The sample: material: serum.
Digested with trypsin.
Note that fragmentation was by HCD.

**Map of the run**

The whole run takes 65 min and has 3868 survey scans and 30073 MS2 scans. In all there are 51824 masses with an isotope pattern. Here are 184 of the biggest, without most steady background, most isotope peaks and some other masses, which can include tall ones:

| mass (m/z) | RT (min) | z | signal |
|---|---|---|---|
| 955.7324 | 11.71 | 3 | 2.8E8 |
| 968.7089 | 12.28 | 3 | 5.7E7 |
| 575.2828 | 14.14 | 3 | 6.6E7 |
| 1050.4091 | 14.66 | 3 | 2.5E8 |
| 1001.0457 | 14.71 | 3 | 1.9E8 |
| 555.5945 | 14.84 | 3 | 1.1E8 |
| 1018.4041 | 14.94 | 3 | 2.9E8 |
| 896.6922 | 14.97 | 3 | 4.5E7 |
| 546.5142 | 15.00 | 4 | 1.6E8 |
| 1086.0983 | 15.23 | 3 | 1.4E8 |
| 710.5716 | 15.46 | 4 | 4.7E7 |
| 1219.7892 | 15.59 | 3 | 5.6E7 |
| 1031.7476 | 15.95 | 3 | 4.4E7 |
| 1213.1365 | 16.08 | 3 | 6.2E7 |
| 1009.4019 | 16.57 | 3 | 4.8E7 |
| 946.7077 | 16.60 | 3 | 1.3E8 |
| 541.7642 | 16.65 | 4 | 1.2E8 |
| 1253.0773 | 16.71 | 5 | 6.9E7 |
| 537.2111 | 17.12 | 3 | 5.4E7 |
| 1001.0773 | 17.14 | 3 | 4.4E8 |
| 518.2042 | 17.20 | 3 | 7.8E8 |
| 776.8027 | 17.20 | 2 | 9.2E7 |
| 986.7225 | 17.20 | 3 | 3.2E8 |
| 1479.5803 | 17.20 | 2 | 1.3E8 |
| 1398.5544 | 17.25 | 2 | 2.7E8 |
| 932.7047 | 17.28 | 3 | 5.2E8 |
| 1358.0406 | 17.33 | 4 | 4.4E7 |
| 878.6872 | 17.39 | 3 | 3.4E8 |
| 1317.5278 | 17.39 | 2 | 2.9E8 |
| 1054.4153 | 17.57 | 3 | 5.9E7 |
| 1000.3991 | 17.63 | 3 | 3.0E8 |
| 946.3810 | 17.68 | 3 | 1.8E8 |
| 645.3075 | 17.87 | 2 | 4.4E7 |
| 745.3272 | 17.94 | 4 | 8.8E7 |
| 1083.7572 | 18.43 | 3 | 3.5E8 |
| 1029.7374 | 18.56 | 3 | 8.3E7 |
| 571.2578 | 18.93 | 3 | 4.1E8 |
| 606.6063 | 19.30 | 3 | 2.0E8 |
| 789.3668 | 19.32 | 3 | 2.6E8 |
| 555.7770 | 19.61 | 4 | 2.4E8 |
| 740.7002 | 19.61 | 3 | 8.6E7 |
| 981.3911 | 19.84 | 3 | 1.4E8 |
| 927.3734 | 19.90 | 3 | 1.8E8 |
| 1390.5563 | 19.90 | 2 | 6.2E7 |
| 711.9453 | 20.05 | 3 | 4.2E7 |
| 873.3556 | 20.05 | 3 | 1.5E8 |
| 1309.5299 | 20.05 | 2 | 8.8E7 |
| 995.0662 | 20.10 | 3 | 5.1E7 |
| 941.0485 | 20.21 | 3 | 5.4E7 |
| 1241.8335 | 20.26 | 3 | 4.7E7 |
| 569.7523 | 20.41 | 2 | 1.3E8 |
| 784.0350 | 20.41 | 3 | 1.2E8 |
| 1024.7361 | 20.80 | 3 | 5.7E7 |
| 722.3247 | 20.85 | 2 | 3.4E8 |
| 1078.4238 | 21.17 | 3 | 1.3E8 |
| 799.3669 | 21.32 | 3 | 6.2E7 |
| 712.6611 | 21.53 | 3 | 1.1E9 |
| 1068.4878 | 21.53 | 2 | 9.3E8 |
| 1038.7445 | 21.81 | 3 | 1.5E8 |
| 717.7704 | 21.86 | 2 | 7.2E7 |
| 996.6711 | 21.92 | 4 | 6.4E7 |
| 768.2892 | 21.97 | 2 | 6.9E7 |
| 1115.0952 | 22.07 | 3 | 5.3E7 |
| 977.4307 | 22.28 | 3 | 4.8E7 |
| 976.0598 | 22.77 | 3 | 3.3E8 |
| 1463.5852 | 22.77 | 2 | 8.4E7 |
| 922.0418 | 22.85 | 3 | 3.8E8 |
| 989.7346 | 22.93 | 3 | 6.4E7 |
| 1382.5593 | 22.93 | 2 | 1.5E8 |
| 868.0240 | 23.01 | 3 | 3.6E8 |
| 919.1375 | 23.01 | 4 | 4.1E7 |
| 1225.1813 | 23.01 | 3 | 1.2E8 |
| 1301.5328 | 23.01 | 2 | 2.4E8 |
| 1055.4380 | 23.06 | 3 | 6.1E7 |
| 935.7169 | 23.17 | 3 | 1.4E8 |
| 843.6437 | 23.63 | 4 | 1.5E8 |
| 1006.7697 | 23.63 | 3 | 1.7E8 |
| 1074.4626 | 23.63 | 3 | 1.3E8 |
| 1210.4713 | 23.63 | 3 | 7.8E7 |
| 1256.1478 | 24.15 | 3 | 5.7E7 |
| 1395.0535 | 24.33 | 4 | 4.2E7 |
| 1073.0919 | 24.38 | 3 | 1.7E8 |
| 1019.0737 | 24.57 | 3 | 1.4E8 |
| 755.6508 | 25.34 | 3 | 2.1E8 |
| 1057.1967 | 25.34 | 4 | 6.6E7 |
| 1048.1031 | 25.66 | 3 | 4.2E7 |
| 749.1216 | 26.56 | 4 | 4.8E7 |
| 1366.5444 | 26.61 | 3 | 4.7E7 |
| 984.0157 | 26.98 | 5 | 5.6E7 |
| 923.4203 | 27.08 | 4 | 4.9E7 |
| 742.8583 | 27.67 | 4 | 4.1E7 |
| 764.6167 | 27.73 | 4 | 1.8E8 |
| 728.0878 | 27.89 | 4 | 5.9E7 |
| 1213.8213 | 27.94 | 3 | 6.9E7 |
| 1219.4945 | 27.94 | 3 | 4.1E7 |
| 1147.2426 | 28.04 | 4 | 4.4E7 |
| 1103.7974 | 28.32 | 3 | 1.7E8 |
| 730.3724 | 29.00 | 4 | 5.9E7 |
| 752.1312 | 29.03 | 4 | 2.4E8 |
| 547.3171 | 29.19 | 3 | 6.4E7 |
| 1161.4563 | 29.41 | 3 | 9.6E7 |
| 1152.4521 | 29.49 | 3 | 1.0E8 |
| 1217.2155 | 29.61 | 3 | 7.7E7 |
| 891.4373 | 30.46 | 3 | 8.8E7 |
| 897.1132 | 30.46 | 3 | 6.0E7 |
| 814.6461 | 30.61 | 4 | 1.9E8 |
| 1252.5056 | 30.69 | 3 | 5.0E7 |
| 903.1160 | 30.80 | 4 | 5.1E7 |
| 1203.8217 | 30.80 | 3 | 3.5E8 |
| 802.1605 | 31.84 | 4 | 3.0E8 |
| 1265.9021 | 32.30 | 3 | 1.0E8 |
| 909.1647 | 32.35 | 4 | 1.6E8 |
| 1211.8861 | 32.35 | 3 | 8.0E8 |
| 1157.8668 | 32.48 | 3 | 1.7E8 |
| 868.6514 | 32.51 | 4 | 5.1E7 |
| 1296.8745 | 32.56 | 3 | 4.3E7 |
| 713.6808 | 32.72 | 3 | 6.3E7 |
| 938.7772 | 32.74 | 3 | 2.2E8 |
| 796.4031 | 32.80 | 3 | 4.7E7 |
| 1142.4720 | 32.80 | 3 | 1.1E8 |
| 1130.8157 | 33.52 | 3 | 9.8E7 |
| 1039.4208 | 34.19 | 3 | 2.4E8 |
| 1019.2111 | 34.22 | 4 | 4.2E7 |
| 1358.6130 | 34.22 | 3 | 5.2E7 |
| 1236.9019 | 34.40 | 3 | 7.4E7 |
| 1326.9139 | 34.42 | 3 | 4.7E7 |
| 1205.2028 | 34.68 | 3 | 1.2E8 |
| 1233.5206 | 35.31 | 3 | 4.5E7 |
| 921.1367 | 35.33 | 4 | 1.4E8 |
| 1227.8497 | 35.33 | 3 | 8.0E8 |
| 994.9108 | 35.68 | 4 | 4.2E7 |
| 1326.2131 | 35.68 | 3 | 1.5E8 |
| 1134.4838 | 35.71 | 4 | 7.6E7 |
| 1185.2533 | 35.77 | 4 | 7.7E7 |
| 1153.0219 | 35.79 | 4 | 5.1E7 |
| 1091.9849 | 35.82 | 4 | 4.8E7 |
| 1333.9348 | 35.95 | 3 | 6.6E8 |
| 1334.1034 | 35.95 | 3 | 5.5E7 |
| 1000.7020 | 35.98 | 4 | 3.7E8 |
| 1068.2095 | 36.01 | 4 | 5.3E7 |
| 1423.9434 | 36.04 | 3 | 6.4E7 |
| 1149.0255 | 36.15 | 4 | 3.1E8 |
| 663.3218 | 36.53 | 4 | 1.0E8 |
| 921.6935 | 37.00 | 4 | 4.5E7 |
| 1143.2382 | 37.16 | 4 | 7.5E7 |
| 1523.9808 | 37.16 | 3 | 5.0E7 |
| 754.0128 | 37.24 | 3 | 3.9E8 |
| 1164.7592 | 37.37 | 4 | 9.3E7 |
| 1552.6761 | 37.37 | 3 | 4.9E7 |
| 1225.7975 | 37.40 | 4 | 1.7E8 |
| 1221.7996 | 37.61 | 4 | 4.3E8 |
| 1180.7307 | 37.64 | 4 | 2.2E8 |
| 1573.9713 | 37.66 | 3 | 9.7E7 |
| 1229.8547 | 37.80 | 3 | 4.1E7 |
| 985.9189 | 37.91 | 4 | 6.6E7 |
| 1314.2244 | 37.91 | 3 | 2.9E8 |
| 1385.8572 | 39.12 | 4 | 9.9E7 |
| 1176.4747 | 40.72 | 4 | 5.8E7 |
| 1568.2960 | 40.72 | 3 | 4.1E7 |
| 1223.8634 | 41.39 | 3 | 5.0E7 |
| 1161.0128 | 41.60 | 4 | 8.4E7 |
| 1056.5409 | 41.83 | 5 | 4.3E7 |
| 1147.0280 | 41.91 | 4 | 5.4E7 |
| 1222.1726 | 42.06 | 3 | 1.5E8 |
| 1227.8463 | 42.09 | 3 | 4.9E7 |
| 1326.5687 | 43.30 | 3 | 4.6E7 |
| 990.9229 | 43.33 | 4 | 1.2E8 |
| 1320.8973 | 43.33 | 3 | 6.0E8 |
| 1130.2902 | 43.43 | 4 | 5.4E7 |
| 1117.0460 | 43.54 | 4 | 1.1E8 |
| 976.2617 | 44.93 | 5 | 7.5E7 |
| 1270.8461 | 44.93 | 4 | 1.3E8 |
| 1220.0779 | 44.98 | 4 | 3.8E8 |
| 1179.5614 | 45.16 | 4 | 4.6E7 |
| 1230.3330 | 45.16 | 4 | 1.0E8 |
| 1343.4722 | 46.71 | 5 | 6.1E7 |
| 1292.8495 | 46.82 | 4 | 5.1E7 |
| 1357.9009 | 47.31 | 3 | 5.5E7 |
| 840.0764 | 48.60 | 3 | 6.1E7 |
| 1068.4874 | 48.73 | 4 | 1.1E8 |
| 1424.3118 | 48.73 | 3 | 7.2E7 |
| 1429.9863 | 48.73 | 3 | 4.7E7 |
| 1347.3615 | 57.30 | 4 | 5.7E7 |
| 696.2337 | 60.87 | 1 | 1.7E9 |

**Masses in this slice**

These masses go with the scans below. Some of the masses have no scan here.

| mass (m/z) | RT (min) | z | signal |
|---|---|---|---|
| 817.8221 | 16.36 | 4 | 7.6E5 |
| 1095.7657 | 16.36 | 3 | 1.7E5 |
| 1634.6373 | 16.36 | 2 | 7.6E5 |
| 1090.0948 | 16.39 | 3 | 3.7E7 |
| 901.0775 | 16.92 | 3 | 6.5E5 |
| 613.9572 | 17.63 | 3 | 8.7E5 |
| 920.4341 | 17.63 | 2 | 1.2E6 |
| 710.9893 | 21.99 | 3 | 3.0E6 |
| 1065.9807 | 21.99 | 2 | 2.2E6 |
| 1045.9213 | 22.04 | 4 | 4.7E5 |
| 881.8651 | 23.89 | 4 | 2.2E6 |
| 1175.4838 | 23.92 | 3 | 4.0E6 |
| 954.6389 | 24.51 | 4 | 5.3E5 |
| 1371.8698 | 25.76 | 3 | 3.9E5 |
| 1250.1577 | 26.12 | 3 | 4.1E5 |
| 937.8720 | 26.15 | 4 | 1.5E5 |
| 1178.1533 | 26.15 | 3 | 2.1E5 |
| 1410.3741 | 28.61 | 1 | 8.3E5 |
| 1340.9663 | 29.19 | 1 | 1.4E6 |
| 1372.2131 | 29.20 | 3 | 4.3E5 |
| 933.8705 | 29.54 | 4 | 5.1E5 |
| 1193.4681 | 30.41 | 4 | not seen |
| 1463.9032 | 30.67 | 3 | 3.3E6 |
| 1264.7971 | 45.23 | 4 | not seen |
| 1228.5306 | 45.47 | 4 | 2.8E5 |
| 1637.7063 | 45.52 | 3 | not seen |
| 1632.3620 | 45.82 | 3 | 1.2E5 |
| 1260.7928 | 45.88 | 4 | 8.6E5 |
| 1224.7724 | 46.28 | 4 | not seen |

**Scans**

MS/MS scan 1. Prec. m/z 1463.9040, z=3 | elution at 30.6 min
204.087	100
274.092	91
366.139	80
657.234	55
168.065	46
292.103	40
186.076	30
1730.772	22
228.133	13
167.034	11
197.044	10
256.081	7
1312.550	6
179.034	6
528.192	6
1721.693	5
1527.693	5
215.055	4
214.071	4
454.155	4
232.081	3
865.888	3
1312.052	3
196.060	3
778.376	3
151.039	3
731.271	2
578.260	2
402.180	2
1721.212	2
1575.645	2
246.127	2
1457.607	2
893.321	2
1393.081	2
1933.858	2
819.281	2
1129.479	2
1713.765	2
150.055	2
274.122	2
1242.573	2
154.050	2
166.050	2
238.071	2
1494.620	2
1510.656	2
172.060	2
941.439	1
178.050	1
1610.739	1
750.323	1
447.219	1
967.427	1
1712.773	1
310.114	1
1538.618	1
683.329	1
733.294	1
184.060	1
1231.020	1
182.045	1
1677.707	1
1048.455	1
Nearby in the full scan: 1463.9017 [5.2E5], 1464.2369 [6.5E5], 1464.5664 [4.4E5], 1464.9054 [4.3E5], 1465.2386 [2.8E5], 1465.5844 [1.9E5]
Peptide candidates:
* C[Carbamidomethyl]IQAN[Glycan:HexNAc5Hex6NeuAc3]YSLMENGK picked at isotope +1	90%
Peak annotations:
168.065: oxonium HexNAc-2H2O
186.076: oxonium HexNAc-H2O
204.087: oxonium HexNAc
246.127: a2+
274.092: oxonium NeuAc-H2O
274.122: b2+
292.103: oxonium NeuAc
366.139: oxonium HexHexNAc
402.180: b3+
447.219: y4+
528.192: oxonium Hex2HexNAc
578.260: y5+
657.234: oxonium HexHexNAcNeuAc
733.294: b6-NH3+
750.323: b6+
778.376: y7+
865.888: Y1++
941.439: y8+
967.427: Y2++
1048.455: Y3++
1129.479: Y4++
1527.693: Y0+
1730.772: Y1+
1933.858: Y2+

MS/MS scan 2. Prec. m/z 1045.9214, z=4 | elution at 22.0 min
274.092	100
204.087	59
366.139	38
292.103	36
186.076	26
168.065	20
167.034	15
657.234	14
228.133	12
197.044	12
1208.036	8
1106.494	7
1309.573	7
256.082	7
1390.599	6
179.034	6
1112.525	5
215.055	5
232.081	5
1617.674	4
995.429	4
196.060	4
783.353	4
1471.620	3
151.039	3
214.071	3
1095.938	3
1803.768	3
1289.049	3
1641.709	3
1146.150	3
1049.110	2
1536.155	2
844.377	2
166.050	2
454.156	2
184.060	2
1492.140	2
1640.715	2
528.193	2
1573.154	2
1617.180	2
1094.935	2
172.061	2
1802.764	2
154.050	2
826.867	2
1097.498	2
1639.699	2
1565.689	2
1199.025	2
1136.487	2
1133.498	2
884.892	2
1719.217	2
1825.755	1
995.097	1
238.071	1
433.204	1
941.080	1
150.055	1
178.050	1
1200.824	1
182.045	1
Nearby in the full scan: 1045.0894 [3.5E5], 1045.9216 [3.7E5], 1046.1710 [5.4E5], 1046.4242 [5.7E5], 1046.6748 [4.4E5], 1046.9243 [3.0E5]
Peptide candidates: no peptide assigned

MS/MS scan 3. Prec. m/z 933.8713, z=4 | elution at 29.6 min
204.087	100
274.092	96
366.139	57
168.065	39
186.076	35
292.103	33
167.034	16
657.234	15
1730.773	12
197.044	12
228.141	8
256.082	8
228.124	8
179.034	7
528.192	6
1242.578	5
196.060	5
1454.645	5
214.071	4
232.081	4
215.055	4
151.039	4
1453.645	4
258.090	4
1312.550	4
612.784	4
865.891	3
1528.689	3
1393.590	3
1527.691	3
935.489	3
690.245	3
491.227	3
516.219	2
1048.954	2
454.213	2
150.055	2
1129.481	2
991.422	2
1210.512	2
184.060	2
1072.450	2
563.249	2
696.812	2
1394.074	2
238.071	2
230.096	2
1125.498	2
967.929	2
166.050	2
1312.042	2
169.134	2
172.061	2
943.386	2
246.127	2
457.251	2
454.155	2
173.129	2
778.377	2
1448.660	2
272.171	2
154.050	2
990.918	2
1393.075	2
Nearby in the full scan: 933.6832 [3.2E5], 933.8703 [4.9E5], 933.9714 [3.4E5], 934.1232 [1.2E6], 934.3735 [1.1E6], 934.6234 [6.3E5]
Peptide candidates: not identified

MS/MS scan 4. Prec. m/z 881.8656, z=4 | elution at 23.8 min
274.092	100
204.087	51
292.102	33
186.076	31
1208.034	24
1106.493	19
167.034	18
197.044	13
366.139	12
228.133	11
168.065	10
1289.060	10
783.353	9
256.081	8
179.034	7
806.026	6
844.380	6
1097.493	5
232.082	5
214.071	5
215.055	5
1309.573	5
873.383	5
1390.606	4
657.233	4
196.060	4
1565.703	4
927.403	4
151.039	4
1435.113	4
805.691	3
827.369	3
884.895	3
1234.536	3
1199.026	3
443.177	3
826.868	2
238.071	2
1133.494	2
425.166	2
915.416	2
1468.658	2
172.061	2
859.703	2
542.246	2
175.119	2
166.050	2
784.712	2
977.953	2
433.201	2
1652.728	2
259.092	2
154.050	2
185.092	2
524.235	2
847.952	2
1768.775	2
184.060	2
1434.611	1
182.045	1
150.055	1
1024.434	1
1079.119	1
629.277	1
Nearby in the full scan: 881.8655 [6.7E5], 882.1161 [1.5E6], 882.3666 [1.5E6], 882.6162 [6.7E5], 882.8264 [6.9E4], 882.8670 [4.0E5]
Peptide candidates:
* EETTVSPPHTSMAPAQDEER plus O-linked sugar of composition HexNAc2Hex2NeuAc2 (+1312.455 Da), site not determined	90%
Peak annotations:
168.065: oxonium HexNAc-2H2O
175.119: y1+
185.092: internal SP
186.076: oxonium HexNAc-H2O
204.087: oxonium HexNAc
259.092: b2+
274.092: oxonium NeuAc-H2O
292.102: oxonium NeuAc
366.139: oxonium HexHexNAc
433.201: y3+
443.177: b4-H2O+
542.246: b5-H2O+
629.277: b6-H2O+
657.233: oxonium HexHexNAcNeuAc
783.353: y14++
805.691: Y1+++
806.026: Y1+++ M+1
826.868: y15++
827.369: y15++ M+1
844.380: y7+
915.416: y8+
1106.493: Y0++
1133.494: y10+
1208.034: Y1++
1234.536: y11+
1468.658: y13+
1565.703: y14+
1652.728: y15+

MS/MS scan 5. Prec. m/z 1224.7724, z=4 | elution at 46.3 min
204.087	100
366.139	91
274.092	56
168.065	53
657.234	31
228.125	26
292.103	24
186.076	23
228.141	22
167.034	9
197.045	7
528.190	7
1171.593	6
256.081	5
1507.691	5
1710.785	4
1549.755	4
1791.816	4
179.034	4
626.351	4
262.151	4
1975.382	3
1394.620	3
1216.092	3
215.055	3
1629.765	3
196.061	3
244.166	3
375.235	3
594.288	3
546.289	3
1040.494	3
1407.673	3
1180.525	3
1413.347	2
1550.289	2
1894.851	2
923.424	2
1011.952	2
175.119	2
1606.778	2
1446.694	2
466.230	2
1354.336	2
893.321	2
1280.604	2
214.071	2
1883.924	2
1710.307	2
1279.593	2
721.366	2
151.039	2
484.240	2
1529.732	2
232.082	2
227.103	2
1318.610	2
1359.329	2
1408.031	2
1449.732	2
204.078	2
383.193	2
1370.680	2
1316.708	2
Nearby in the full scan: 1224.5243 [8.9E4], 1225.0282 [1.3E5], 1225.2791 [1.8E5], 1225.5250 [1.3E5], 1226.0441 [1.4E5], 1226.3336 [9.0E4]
Peptide candidates: no confident match

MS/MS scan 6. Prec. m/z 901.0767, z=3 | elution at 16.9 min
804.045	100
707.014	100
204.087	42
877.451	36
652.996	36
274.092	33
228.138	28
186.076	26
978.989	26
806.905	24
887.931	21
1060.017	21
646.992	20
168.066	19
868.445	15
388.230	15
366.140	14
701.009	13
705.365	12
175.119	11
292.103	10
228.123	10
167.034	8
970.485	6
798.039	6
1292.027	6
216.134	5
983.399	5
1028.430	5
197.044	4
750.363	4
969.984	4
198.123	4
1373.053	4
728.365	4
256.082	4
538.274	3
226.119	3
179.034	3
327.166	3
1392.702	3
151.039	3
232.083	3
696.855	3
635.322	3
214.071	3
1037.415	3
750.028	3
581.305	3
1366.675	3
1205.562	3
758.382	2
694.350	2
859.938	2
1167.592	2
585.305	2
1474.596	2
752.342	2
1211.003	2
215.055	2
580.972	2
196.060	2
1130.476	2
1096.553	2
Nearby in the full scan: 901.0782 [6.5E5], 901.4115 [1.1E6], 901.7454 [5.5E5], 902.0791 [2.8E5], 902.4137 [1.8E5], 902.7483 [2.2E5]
Peptide candidates: unknown

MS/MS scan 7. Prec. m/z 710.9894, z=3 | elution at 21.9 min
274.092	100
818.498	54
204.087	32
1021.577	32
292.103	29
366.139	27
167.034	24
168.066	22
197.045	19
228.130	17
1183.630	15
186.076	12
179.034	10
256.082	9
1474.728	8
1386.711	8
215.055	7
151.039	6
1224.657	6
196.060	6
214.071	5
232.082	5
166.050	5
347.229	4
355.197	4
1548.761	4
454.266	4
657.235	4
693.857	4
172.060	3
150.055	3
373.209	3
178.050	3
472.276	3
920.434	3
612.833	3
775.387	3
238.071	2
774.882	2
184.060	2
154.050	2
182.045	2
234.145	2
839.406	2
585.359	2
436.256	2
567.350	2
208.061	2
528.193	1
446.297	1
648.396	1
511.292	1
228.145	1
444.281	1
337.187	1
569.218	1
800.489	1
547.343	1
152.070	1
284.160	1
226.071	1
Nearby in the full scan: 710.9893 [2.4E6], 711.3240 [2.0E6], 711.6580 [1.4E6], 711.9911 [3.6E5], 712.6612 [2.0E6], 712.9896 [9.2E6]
Peptide candidates:
* VATTVISK + O-linked sugar of composition HexNAc2Hex2NeuAc2 (+1312.455 Da) (site open)	90%
Peak annotations:
168.066: oxonium HexNAc-2H2O
186.076: oxonium HexNAc-H2O
204.087: oxonium HexNAc
234.145: y2+
274.092: oxonium NeuAc-H2O
292.103: oxonium NeuAc
347.229: y3+
355.197: b4-H2O+
366.139: oxonium HexHexNAc
373.209: b4+
444.281: a5+
446.297: y4+
454.266: b5-H2O+
472.276: b5+
511.292: Y1++
528.193: oxonium Hex2HexNAc
547.343: y5+
567.350: b6-H2O+
585.359: b6+
648.396: y6+
657.235: oxonium HexHexNAcNeuAc
818.498: Y0+
1021.577: Y1+

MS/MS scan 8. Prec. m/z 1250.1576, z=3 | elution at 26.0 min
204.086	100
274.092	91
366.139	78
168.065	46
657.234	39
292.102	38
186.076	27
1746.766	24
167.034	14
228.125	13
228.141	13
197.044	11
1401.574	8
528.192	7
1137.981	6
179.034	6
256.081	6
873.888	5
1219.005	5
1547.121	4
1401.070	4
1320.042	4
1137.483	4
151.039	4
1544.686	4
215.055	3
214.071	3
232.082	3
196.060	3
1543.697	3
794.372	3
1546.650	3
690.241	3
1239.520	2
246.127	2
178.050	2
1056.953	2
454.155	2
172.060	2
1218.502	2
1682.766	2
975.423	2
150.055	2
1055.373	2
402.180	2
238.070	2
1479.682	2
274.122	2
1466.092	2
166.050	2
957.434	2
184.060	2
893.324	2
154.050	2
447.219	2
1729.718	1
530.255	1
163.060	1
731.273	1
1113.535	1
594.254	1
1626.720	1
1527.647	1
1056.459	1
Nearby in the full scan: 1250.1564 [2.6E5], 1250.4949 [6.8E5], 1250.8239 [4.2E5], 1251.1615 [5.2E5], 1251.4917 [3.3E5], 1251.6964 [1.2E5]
Peptide candidates:
* C[Carbamidomethyl]IQAN[Glycan:HexNAc4Hex5NeuAc2]YSLM[Oxidation]ENGK	90%
Peak annotations:
168.065: oxonium HexNAc-2H2O
186.076: oxonium HexNAc-H2O
204.086: oxonium HexNAc
246.127: a2+
274.092: oxonium NeuAc-H2O
274.122: b2+
292.102: oxonium NeuAc
366.139: oxonium HexHexNAc
402.180: b3+
447.219: y4+
528.192: oxonium Hex2HexNAc
530.255: y5-CH4SO+
594.254: y5+
657.234: oxonium HexHexNAcNeuAc
794.372: y7+
873.888: Y1++
957.434: y8+
975.423: Y2++
1056.459: Y3++
1056.953: Y3++ M+1
1137.483: Y4++
1137.981: Y4++ M+1
1218.502: Y5++
1219.005: Y5++ M+1
1543.697: Y0+
1746.766: Y1+

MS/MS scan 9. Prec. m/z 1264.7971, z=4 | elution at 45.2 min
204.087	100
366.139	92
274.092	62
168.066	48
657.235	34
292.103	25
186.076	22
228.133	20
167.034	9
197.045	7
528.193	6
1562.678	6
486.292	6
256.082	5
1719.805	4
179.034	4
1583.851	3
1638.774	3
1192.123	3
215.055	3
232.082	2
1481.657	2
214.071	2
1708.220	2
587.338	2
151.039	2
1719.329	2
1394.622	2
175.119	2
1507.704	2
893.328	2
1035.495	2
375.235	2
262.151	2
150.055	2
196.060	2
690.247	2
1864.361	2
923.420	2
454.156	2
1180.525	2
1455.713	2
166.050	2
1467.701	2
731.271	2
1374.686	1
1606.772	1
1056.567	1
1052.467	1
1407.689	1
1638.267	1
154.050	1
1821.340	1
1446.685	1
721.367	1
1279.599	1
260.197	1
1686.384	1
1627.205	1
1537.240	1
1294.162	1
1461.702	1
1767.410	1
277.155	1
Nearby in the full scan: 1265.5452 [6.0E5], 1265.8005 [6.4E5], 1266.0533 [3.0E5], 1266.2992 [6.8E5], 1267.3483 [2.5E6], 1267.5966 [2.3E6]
Peptide candidates: unassigned

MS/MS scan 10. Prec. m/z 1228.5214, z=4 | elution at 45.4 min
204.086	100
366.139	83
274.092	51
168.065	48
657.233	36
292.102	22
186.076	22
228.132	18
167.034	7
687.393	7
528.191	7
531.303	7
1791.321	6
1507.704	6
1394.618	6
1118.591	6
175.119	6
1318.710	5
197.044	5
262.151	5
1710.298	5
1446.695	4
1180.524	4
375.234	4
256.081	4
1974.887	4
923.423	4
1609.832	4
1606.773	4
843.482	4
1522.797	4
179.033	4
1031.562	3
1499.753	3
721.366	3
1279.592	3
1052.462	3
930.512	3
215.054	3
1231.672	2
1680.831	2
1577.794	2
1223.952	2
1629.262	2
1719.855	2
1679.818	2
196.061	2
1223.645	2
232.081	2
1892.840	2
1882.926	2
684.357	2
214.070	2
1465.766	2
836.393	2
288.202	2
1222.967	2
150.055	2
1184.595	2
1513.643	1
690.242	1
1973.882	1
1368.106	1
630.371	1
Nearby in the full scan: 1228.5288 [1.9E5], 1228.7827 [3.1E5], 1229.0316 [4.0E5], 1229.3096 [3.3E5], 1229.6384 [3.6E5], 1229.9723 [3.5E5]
Peptide candidates:
* VENTTVYYLVLDVQESDC[Carbamidomethyl]SVLSR, glycosylated (about 2222 Da of glycan, composition uncertain)	90%
Peak annotations:
168.065: oxonium HexNAc-2H2O
175.119: y1+
186.076: oxonium HexNAc-H2O
204.086: oxonium HexNAc
228.132: internal VQ
262.151: y2+
274.092: oxonium NeuAc-H2O
292.102: oxonium NeuAc
366.139: oxonium HexHexNAc
375.234: y3+
528.191: oxonium Hex2HexNAc
657.233: oxonium HexHexNAcNeuAc
721.366: y6+
836.393: y7+
923.423: y8+
1052.462: y9+
1180.524: y10+
1279.592: y11+
1394.618: y12+
1446.695: Y1++
1507.704: y13+
1606.773: y14+
1629.262: Y3++
1710.298: Y4++
1719.855: y15+
1791.321: Y5++
1882.926: y16+

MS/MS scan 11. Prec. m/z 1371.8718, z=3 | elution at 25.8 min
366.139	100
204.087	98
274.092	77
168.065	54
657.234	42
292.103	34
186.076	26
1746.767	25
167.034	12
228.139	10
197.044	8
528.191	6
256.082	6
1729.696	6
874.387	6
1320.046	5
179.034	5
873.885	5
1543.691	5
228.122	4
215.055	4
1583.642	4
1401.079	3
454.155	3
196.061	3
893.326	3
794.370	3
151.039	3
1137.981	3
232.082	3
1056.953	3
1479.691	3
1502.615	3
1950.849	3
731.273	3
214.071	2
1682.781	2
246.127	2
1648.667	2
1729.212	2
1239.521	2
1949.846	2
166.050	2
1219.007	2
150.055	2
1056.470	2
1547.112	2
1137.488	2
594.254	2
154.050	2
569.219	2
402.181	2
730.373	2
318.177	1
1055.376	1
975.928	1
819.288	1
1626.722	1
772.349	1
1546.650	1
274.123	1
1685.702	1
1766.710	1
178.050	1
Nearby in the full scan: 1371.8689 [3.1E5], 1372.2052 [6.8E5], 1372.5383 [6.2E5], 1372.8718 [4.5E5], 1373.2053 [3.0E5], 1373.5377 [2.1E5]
Peptide candidates:
* C[Carbamidomethyl]IQAN[Glycan:HexNAc5Hex6NeuAc2]YSLM[Oxidation]ENGK	90%
Peak annotations:
168.065: oxonium HexNAc-2H2O
186.076: oxonium HexNAc-H2O
204.087: oxonium HexNAc
246.127: a2+
274.092: oxonium NeuAc-H2O
274.123: b2+
292.103: oxonium NeuAc
318.177: y3+
366.139: oxonium HexHexNAc
402.181: b3+
528.191: oxonium Hex2HexNAc
594.254: y5+
657.234: oxonium HexHexNAcNeuAc
730.373: y7-CH4SO+
772.349: Y0++
794.370: y7+
873.885: Y1++
874.387: Y1++ M+1
1137.488: Y4++
1137.981: Y4++ M+1
1543.691: Y0+
1746.767: Y1+
1949.846: Y2+
1950.849: Y2+ M+1

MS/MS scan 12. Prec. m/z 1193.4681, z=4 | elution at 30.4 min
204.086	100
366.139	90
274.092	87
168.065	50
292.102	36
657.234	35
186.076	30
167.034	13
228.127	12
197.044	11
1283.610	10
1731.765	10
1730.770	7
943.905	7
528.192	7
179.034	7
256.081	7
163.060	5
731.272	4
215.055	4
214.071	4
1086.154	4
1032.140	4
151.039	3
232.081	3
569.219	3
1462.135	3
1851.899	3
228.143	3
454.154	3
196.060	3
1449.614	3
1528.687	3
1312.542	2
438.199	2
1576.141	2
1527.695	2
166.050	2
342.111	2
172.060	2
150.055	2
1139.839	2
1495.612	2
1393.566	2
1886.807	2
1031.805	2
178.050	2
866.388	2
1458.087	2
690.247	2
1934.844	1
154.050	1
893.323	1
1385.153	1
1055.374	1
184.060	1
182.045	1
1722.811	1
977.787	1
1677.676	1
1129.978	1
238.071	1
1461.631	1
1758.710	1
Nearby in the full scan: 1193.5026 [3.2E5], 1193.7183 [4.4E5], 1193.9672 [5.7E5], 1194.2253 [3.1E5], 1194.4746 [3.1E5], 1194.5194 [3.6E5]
Peptide candidates: no peptide assigned

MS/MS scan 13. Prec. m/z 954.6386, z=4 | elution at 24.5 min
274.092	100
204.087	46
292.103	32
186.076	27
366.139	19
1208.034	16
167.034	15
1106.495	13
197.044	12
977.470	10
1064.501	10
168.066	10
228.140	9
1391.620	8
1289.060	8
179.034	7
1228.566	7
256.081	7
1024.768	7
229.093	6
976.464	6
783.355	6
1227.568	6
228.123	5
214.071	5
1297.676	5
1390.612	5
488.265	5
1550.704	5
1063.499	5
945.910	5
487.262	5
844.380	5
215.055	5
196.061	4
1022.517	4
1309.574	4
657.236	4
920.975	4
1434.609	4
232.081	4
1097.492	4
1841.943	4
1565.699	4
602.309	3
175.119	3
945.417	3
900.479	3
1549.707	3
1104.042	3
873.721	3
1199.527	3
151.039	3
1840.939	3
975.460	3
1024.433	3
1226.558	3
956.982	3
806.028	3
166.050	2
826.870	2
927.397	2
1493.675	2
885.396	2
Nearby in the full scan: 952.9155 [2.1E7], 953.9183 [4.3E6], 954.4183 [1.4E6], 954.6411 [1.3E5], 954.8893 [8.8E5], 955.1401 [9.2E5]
Peptide candidates: no reliable match

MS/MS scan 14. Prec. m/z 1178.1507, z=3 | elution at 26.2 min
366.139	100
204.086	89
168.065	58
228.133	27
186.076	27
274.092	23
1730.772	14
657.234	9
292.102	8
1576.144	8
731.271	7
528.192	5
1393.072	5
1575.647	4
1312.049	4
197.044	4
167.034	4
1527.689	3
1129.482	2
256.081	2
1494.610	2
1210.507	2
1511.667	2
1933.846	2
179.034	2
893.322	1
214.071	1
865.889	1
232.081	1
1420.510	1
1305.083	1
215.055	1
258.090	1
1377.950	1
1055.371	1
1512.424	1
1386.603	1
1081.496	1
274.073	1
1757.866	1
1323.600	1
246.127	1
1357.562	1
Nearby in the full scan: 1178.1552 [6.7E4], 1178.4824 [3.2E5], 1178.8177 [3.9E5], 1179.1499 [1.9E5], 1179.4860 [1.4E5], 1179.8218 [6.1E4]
Peptide candidates: not identified

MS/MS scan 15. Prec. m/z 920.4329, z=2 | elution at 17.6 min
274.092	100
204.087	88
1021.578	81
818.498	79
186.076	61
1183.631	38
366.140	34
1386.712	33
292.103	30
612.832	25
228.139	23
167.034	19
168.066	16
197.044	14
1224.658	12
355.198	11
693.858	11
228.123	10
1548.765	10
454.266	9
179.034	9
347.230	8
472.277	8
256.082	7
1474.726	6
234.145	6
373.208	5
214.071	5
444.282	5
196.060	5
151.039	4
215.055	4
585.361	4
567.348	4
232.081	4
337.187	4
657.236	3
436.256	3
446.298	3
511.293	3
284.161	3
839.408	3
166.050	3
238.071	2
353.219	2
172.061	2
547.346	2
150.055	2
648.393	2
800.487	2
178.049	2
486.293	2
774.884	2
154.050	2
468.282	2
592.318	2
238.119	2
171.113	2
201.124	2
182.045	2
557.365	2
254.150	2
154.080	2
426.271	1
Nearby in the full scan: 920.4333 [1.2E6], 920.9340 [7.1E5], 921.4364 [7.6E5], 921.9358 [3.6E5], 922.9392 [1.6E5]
Peptide candidates:
* VATTVISK with O-linked sugar of composition HexNAc2Hex2NeuAc1 (+1021.360 Da) (unlocalised)	90%
Peak annotations:
168.066: oxonium HexNAc-2H2O
171.113: b2+
186.076: oxonium HexNAc-H2O
201.124: internal TV
204.087: oxonium HexNAc
234.145: y2+
254.150: b3-H2O+
274.092: oxonium NeuAc-H2O
292.103: oxonium NeuAc
347.230: y3+
355.198: b4-H2O+
366.140: oxonium HexHexNAc
373.208: b4+
444.282: a5+
446.298: y4+
454.266: b5-H2O+
472.277: b5+
511.293: Y1++
547.346: y5+
557.365: a6+
567.348: b6-H2O+
585.361: b6+
648.393: y6+
657.236: oxonium HexHexNAcNeuAc
818.498: Y0+
1021.578: Y1+

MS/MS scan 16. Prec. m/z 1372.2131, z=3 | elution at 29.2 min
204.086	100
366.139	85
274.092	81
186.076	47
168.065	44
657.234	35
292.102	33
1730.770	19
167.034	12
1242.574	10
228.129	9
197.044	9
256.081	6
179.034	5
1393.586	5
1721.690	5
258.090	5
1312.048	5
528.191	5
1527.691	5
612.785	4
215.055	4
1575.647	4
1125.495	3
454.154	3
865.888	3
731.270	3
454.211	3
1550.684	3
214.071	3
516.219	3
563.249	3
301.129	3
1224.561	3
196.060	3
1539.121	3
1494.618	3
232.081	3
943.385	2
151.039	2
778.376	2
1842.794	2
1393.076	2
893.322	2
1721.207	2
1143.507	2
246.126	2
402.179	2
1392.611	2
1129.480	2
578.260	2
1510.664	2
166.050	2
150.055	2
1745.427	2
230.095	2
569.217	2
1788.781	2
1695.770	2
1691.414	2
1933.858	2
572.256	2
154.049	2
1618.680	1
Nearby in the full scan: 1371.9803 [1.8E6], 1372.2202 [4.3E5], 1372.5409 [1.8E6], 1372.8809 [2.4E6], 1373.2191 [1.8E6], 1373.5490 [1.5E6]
Peptide candidates:
* C[Carbamidomethyl]IQANYSLMENGK plus an N-glycan near 2587 Da; its composition is open	90%
Peak annotations:
168.065: oxonium HexNAc-2H2O
186.076: oxonium HexNAc-H2O
204.086: oxonium HexNAc
246.126: a2+
274.092: oxonium NeuAc-H2O
292.102: oxonium NeuAc
366.139: oxonium HexHexNAc
402.179: b3+
528.191: oxonium Hex2HexNAc
578.260: y5+
657.234: oxonium HexHexNAcNeuAc
778.376: y7+
865.888: Y1++
1129.480: Y4++
1527.691: Y0+
1730.770: Y1+
1933.858: Y2+

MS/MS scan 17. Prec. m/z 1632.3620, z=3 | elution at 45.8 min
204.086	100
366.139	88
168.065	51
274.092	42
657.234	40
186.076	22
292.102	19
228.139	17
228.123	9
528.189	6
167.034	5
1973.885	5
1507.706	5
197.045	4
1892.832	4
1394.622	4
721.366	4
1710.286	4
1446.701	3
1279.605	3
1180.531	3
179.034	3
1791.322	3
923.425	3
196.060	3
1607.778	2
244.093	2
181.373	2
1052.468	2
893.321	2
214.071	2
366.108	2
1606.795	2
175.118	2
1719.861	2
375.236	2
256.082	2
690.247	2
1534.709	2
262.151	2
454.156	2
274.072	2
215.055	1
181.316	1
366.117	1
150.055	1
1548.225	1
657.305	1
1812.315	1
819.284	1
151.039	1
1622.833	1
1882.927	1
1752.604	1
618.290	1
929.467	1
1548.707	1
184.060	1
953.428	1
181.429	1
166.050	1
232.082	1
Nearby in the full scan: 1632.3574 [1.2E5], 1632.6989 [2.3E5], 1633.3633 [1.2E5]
Peptide candidates:
* VEN[Glycan:HexNAc4Hex5NeuAc2]TTVYYLVLDVQESDC[Carbamidomethyl]SVLSR picked at isotope +1	90%
Peak annotations:
168.065: oxonium HexNAc-2H2O
175.118: y1+
186.076: oxonium HexNAc-H2O
204.086: oxonium HexNAc
244.093: internal EN
262.151: y2+
274.092: oxonium NeuAc-H2O
292.102: oxonium NeuAc
366.139: oxonium HexHexNAc
375.236: y3+
528.189: oxonium Hex2HexNAc
657.234: oxonium HexHexNAcNeuAc
721.366: y6+
923.425: y8+
953.428: b8-NH3+
1052.468: y9+
1180.531: y10+
1279.605: y11+
1394.622: y12+
1446.701: Y1++
1507.706: y13+
1548.225: Y2++
1710.286: Y4++
1719.861: y15+
1791.322: Y5++
1882.927: y16+

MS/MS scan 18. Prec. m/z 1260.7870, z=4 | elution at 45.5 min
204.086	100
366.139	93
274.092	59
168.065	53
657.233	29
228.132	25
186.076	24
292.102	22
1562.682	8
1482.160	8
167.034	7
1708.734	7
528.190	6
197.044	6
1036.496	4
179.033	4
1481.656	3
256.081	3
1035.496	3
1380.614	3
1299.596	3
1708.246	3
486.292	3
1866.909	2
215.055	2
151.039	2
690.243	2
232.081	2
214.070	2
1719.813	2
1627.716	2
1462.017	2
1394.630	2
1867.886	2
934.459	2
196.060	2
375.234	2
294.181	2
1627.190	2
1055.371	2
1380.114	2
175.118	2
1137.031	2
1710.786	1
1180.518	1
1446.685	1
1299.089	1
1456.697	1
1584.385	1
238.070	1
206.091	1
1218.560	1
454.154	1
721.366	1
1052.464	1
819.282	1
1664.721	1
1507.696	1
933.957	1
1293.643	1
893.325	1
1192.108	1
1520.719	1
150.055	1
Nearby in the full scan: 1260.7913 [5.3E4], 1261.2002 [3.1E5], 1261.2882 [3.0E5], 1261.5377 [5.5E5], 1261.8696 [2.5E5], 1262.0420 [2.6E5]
Peptide candidates: unidentified

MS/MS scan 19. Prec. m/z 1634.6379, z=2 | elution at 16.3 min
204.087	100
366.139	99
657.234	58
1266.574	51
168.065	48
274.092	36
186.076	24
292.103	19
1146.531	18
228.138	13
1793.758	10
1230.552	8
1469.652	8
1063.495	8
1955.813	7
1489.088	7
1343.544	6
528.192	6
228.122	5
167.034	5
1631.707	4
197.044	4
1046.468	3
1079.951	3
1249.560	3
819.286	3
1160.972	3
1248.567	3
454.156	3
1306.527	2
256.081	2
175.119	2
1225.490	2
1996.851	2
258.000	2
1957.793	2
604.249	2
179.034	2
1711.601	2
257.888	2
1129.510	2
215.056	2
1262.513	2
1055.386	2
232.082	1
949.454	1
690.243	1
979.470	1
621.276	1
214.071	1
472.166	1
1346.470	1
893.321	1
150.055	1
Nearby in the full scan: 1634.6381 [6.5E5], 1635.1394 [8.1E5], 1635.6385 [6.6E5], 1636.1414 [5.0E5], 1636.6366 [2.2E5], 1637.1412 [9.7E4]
Peptide candidates:
* N[Glycan:HexNAc4Hex5NeuAc2]GTAVC[Carbamidomethyl]ATNR	90%
Peak annotations:
168.065: oxonium HexNAc-2H2O
175.119: y1+
186.076: oxonium HexNAc-H2O
204.087: oxonium HexNAc
274.092: oxonium NeuAc-H2O
292.103: oxonium NeuAc
366.139: oxonium HexHexNAc
528.192: oxonium Hex2HexNAc
604.249: y5-NH3+
621.276: y5+
657.234: oxonium HexHexNAcNeuAc
949.454: y9+
1063.495: Y0+
1266.574: Y1+
1469.652: Y2+
1631.707: Y3+
1793.758: Y4+
1955.813: Y5+

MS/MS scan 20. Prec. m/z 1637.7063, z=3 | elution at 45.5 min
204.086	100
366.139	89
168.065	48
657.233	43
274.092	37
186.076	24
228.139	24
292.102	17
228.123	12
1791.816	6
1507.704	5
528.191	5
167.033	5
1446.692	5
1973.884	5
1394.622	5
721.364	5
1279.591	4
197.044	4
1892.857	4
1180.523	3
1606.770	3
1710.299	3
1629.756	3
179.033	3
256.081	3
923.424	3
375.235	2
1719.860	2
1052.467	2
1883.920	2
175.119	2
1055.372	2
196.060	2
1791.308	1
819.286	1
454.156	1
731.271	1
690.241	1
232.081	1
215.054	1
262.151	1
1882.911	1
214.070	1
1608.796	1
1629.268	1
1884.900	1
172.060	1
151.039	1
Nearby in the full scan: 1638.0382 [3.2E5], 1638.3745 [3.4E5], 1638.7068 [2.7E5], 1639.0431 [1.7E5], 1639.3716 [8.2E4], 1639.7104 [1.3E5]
Peptide candidates:
* VENTTVYYLVLDVQESDC[Carbamidomethyl]SVLSR carrying about 2222 Da of N-glycan of unsettled composition	90%
Peak annotations:
168.065: oxonium HexNAc-2H2O
175.119: y1+
186.076: oxonium HexNAc-H2O
204.086: oxonium HexNAc
262.151: y2+
274.092: oxonium NeuAc-H2O
292.102: oxonium NeuAc
366.139: oxonium HexHexNAc
375.235: y3+
528.191: oxonium Hex2HexNAc
657.233: oxonium HexHexNAcNeuAc
721.364: y6+
923.424: y8+
1052.467: y9+
1180.523: y10+
1279.591: y11+
1394.622: y12+
1446.692: Y1++
1507.704: y13+
1606.770: y14+
1629.268: Y3++
1629.756: Y3++ M+1
1710.299: Y4++
1719.860: y15+
1791.308: Y5++
1791.816: Y5++ M+1
1882.911: y16+
1883.920: y16+ M+1

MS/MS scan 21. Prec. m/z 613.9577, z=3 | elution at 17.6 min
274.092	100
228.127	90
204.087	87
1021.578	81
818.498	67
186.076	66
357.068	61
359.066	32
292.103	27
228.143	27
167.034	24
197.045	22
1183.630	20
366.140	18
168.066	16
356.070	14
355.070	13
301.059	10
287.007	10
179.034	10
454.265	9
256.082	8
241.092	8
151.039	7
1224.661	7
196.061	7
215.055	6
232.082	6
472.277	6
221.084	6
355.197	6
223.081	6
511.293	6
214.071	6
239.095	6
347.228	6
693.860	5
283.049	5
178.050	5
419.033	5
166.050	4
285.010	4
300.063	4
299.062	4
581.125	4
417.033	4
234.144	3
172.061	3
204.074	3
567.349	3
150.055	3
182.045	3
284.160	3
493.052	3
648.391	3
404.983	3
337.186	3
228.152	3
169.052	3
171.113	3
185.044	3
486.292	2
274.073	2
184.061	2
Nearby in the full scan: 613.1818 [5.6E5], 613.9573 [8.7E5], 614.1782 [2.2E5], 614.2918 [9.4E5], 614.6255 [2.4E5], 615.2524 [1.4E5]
Peptide candidates:
* VATTVISK with O-linked sugar of composition HexNAc2Hex2NeuAc1 (+1021.360 Da); the site is not settled	90%
Peak annotations:
168.066: oxonium HexNAc-2H2O
171.113: b2+
186.076: oxonium HexNAc-H2O
204.087: oxonium HexNAc
234.144: y2+
274.092: oxonium NeuAc-H2O
292.103: oxonium NeuAc
347.228: y3+
355.197: b4-H2O+
366.140: oxonium HexHexNAc
454.265: b5-H2O+
472.277: b5+
511.293: Y1++
567.349: b6-H2O+
648.391: y6+
818.498: Y0+
1021.578: Y1+

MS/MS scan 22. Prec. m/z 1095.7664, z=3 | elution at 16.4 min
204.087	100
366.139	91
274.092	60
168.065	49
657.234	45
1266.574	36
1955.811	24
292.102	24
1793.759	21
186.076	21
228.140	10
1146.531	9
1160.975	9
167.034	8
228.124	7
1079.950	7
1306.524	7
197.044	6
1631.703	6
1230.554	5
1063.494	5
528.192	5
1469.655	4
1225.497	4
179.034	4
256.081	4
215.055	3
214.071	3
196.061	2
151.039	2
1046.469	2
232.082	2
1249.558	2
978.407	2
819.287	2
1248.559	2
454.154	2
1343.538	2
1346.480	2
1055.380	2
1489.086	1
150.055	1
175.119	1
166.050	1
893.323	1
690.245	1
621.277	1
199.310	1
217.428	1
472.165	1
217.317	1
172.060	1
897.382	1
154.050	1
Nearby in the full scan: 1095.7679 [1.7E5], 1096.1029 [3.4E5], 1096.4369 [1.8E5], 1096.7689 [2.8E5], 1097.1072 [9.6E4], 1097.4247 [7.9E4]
Peptide candidates:
* NGTAVC[Carbamidomethyl]ATNR carrying about 2222 Da of N-glycan of unsettled composition	90%
Peak annotations:
168.065: oxonium HexNAc-2H2O
175.119: y1+
186.076: oxonium HexNAc-H2O
204.087: oxonium HexNAc
274.092: oxonium NeuAc-H2O
292.102: oxonium NeuAc
366.139: oxonium HexHexNAc
528.192: oxonium Hex2HexNAc
621.277: y5+
657.234: oxonium HexHexNAcNeuAc
897.382: Y4++
978.407: Y5++
1063.494: Y0+
1266.574: Y1+
1469.655: Y2+
1631.703: Y3+
1793.759: Y4+
1955.811: Y5+

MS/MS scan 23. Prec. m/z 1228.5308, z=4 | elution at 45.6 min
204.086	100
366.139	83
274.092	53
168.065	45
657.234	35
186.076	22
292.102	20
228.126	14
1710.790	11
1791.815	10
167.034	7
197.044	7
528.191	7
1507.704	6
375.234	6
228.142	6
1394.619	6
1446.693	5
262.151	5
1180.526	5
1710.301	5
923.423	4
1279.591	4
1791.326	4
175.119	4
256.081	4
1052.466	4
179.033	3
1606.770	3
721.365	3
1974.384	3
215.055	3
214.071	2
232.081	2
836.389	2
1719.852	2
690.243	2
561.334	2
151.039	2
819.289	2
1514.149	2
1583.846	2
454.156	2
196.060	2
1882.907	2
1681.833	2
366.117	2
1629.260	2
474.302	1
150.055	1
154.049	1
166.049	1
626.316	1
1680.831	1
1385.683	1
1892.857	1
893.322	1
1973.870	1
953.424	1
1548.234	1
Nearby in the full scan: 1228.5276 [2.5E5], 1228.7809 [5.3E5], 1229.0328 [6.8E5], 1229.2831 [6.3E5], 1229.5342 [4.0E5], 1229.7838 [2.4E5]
Peptide candidates:
* VENTTVYYLVLDVQESDC[Carbamidomethyl]SVLSR, glycosylated (about 2222 Da of glycan, composition uncertain)	90%
Peak annotations:
168.065: oxonium HexNAc-2H2O
175.119: y1+
186.076: oxonium HexNAc-H2O
204.086: oxonium HexNAc
262.151: y2+
274.092: oxonium NeuAc-H2O
292.102: oxonium NeuAc
366.139: oxonium HexHexNAc
375.234: y3+
474.302: y4+
528.191: oxonium Hex2HexNAc
561.334: y5+
626.316: b6-H2O+
657.234: oxonium HexHexNAcNeuAc
721.365: y6+
836.389: y7+
923.423: y8+
953.424: b8-NH3+
1052.466: y9+
1180.526: y10+
1279.591: y11+
1394.619: y12+
1446.693: Y1++
1507.704: y13+
1548.234: Y2++
1606.770: y14+
1629.260: Y3++
1719.852: y15+
1882.907: y16+

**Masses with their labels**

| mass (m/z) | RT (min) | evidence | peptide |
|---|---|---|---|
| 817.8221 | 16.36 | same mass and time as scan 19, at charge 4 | N[Glycan:HexNAc4Hex5NeuAc2]GTAVC[Carbamidomethyl]ATNR |
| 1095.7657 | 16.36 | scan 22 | NGTAVC[Carbamidomethyl]ATNR, glycosylated (about 2222 Da of glycan, composition uncertain) |
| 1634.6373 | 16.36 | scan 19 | N[Glycan:HexNAc4Hex5NeuAc2]GTAVC[Carbamidomethyl]ATNR |
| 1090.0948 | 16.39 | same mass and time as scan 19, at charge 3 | N[Glycan:HexNAc4Hex5NeuAc2]GTAVC[Carbamidomethyl]ATNR |
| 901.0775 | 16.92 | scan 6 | unknown |
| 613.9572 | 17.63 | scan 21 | VATTVISK + O-linked sugar of composition HexNAc2Hex2NeuAc1 (+1021.360 Da) (site open) |
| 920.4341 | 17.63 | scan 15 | VATTVISK + O-linked sugar of composition HexNAc2Hex2NeuAc1 (+1021.360 Da) (site open) |
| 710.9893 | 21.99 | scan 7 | VATTVISK and O-linked sugar of composition HexNAc2Hex2NeuAc2 (+1312.455 Da), position not fixed by the fragments |
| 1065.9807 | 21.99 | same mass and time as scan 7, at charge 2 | VATTVISK + O-linked sugar of composition HexNAc2Hex2NeuAc2 (+1312.455 Da) (site open) |
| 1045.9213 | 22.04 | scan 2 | unknown |
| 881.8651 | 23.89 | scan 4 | EETTVSPPHTSMAPAQDEER, carrying O-linked sugar of composition HexNAc2Hex2NeuAc2 (+1312.455 Da) at an undetermined site |
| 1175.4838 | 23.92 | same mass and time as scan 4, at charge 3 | EETTVSPPHTSMAPAQDEER and O-linked sugar of composition HexNAc2Hex2NeuAc2 (+1312.455 Da), position not fixed by the fragments |
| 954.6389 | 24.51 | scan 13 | unknown |
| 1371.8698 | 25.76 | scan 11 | C[Carbamidomethyl]IQAN[Glycan:HexNAc5Hex6NeuAc2]YSLM[Oxidation]ENGK |
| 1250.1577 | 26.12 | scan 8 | C[Carbamidomethyl]IQAN[Glycan:HexNAc4Hex5NeuAc2]YSLM[Oxidation]ENGK |
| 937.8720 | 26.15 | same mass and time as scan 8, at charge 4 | C[Carbamidomethyl]IQAN[Glycan:HexNAc4Hex5NeuAc2]YSLM[Oxidation]ENGK |
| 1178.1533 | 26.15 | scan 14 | unknown |
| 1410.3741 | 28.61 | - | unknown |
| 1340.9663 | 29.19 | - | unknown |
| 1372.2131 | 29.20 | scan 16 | C[Carbamidomethyl]IQANYSLMENGK carrying about 2587 Da of N-glycan of unsettled composition |
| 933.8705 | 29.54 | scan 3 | unknown |
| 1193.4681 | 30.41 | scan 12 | unknown |
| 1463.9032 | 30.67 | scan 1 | C[Carbamidomethyl]IQAN[Glycan:HexNAc5Hex6NeuAc3]YSLMENGK picked at isotope +1 |
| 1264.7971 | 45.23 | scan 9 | unknown |
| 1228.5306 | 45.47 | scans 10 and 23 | VENTTVYYLVLDVQESDC[Carbamidomethyl]SVLSR with an N-glycan of about 2222 Da, composition not settled |
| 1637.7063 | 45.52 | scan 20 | VENTTVYYLVLDVQESDC[Carbamidomethyl]SVLSR plus an N-glycan near 2222 Da; its composition is open |
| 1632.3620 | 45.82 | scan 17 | VEN[Glycan:HexNAc4Hex5NeuAc2]TTVYYLVLDVQESDC[Carbamidomethyl]SVLSR picked at isotope +1 |
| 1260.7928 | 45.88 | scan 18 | unknown |
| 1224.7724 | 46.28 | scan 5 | unknown |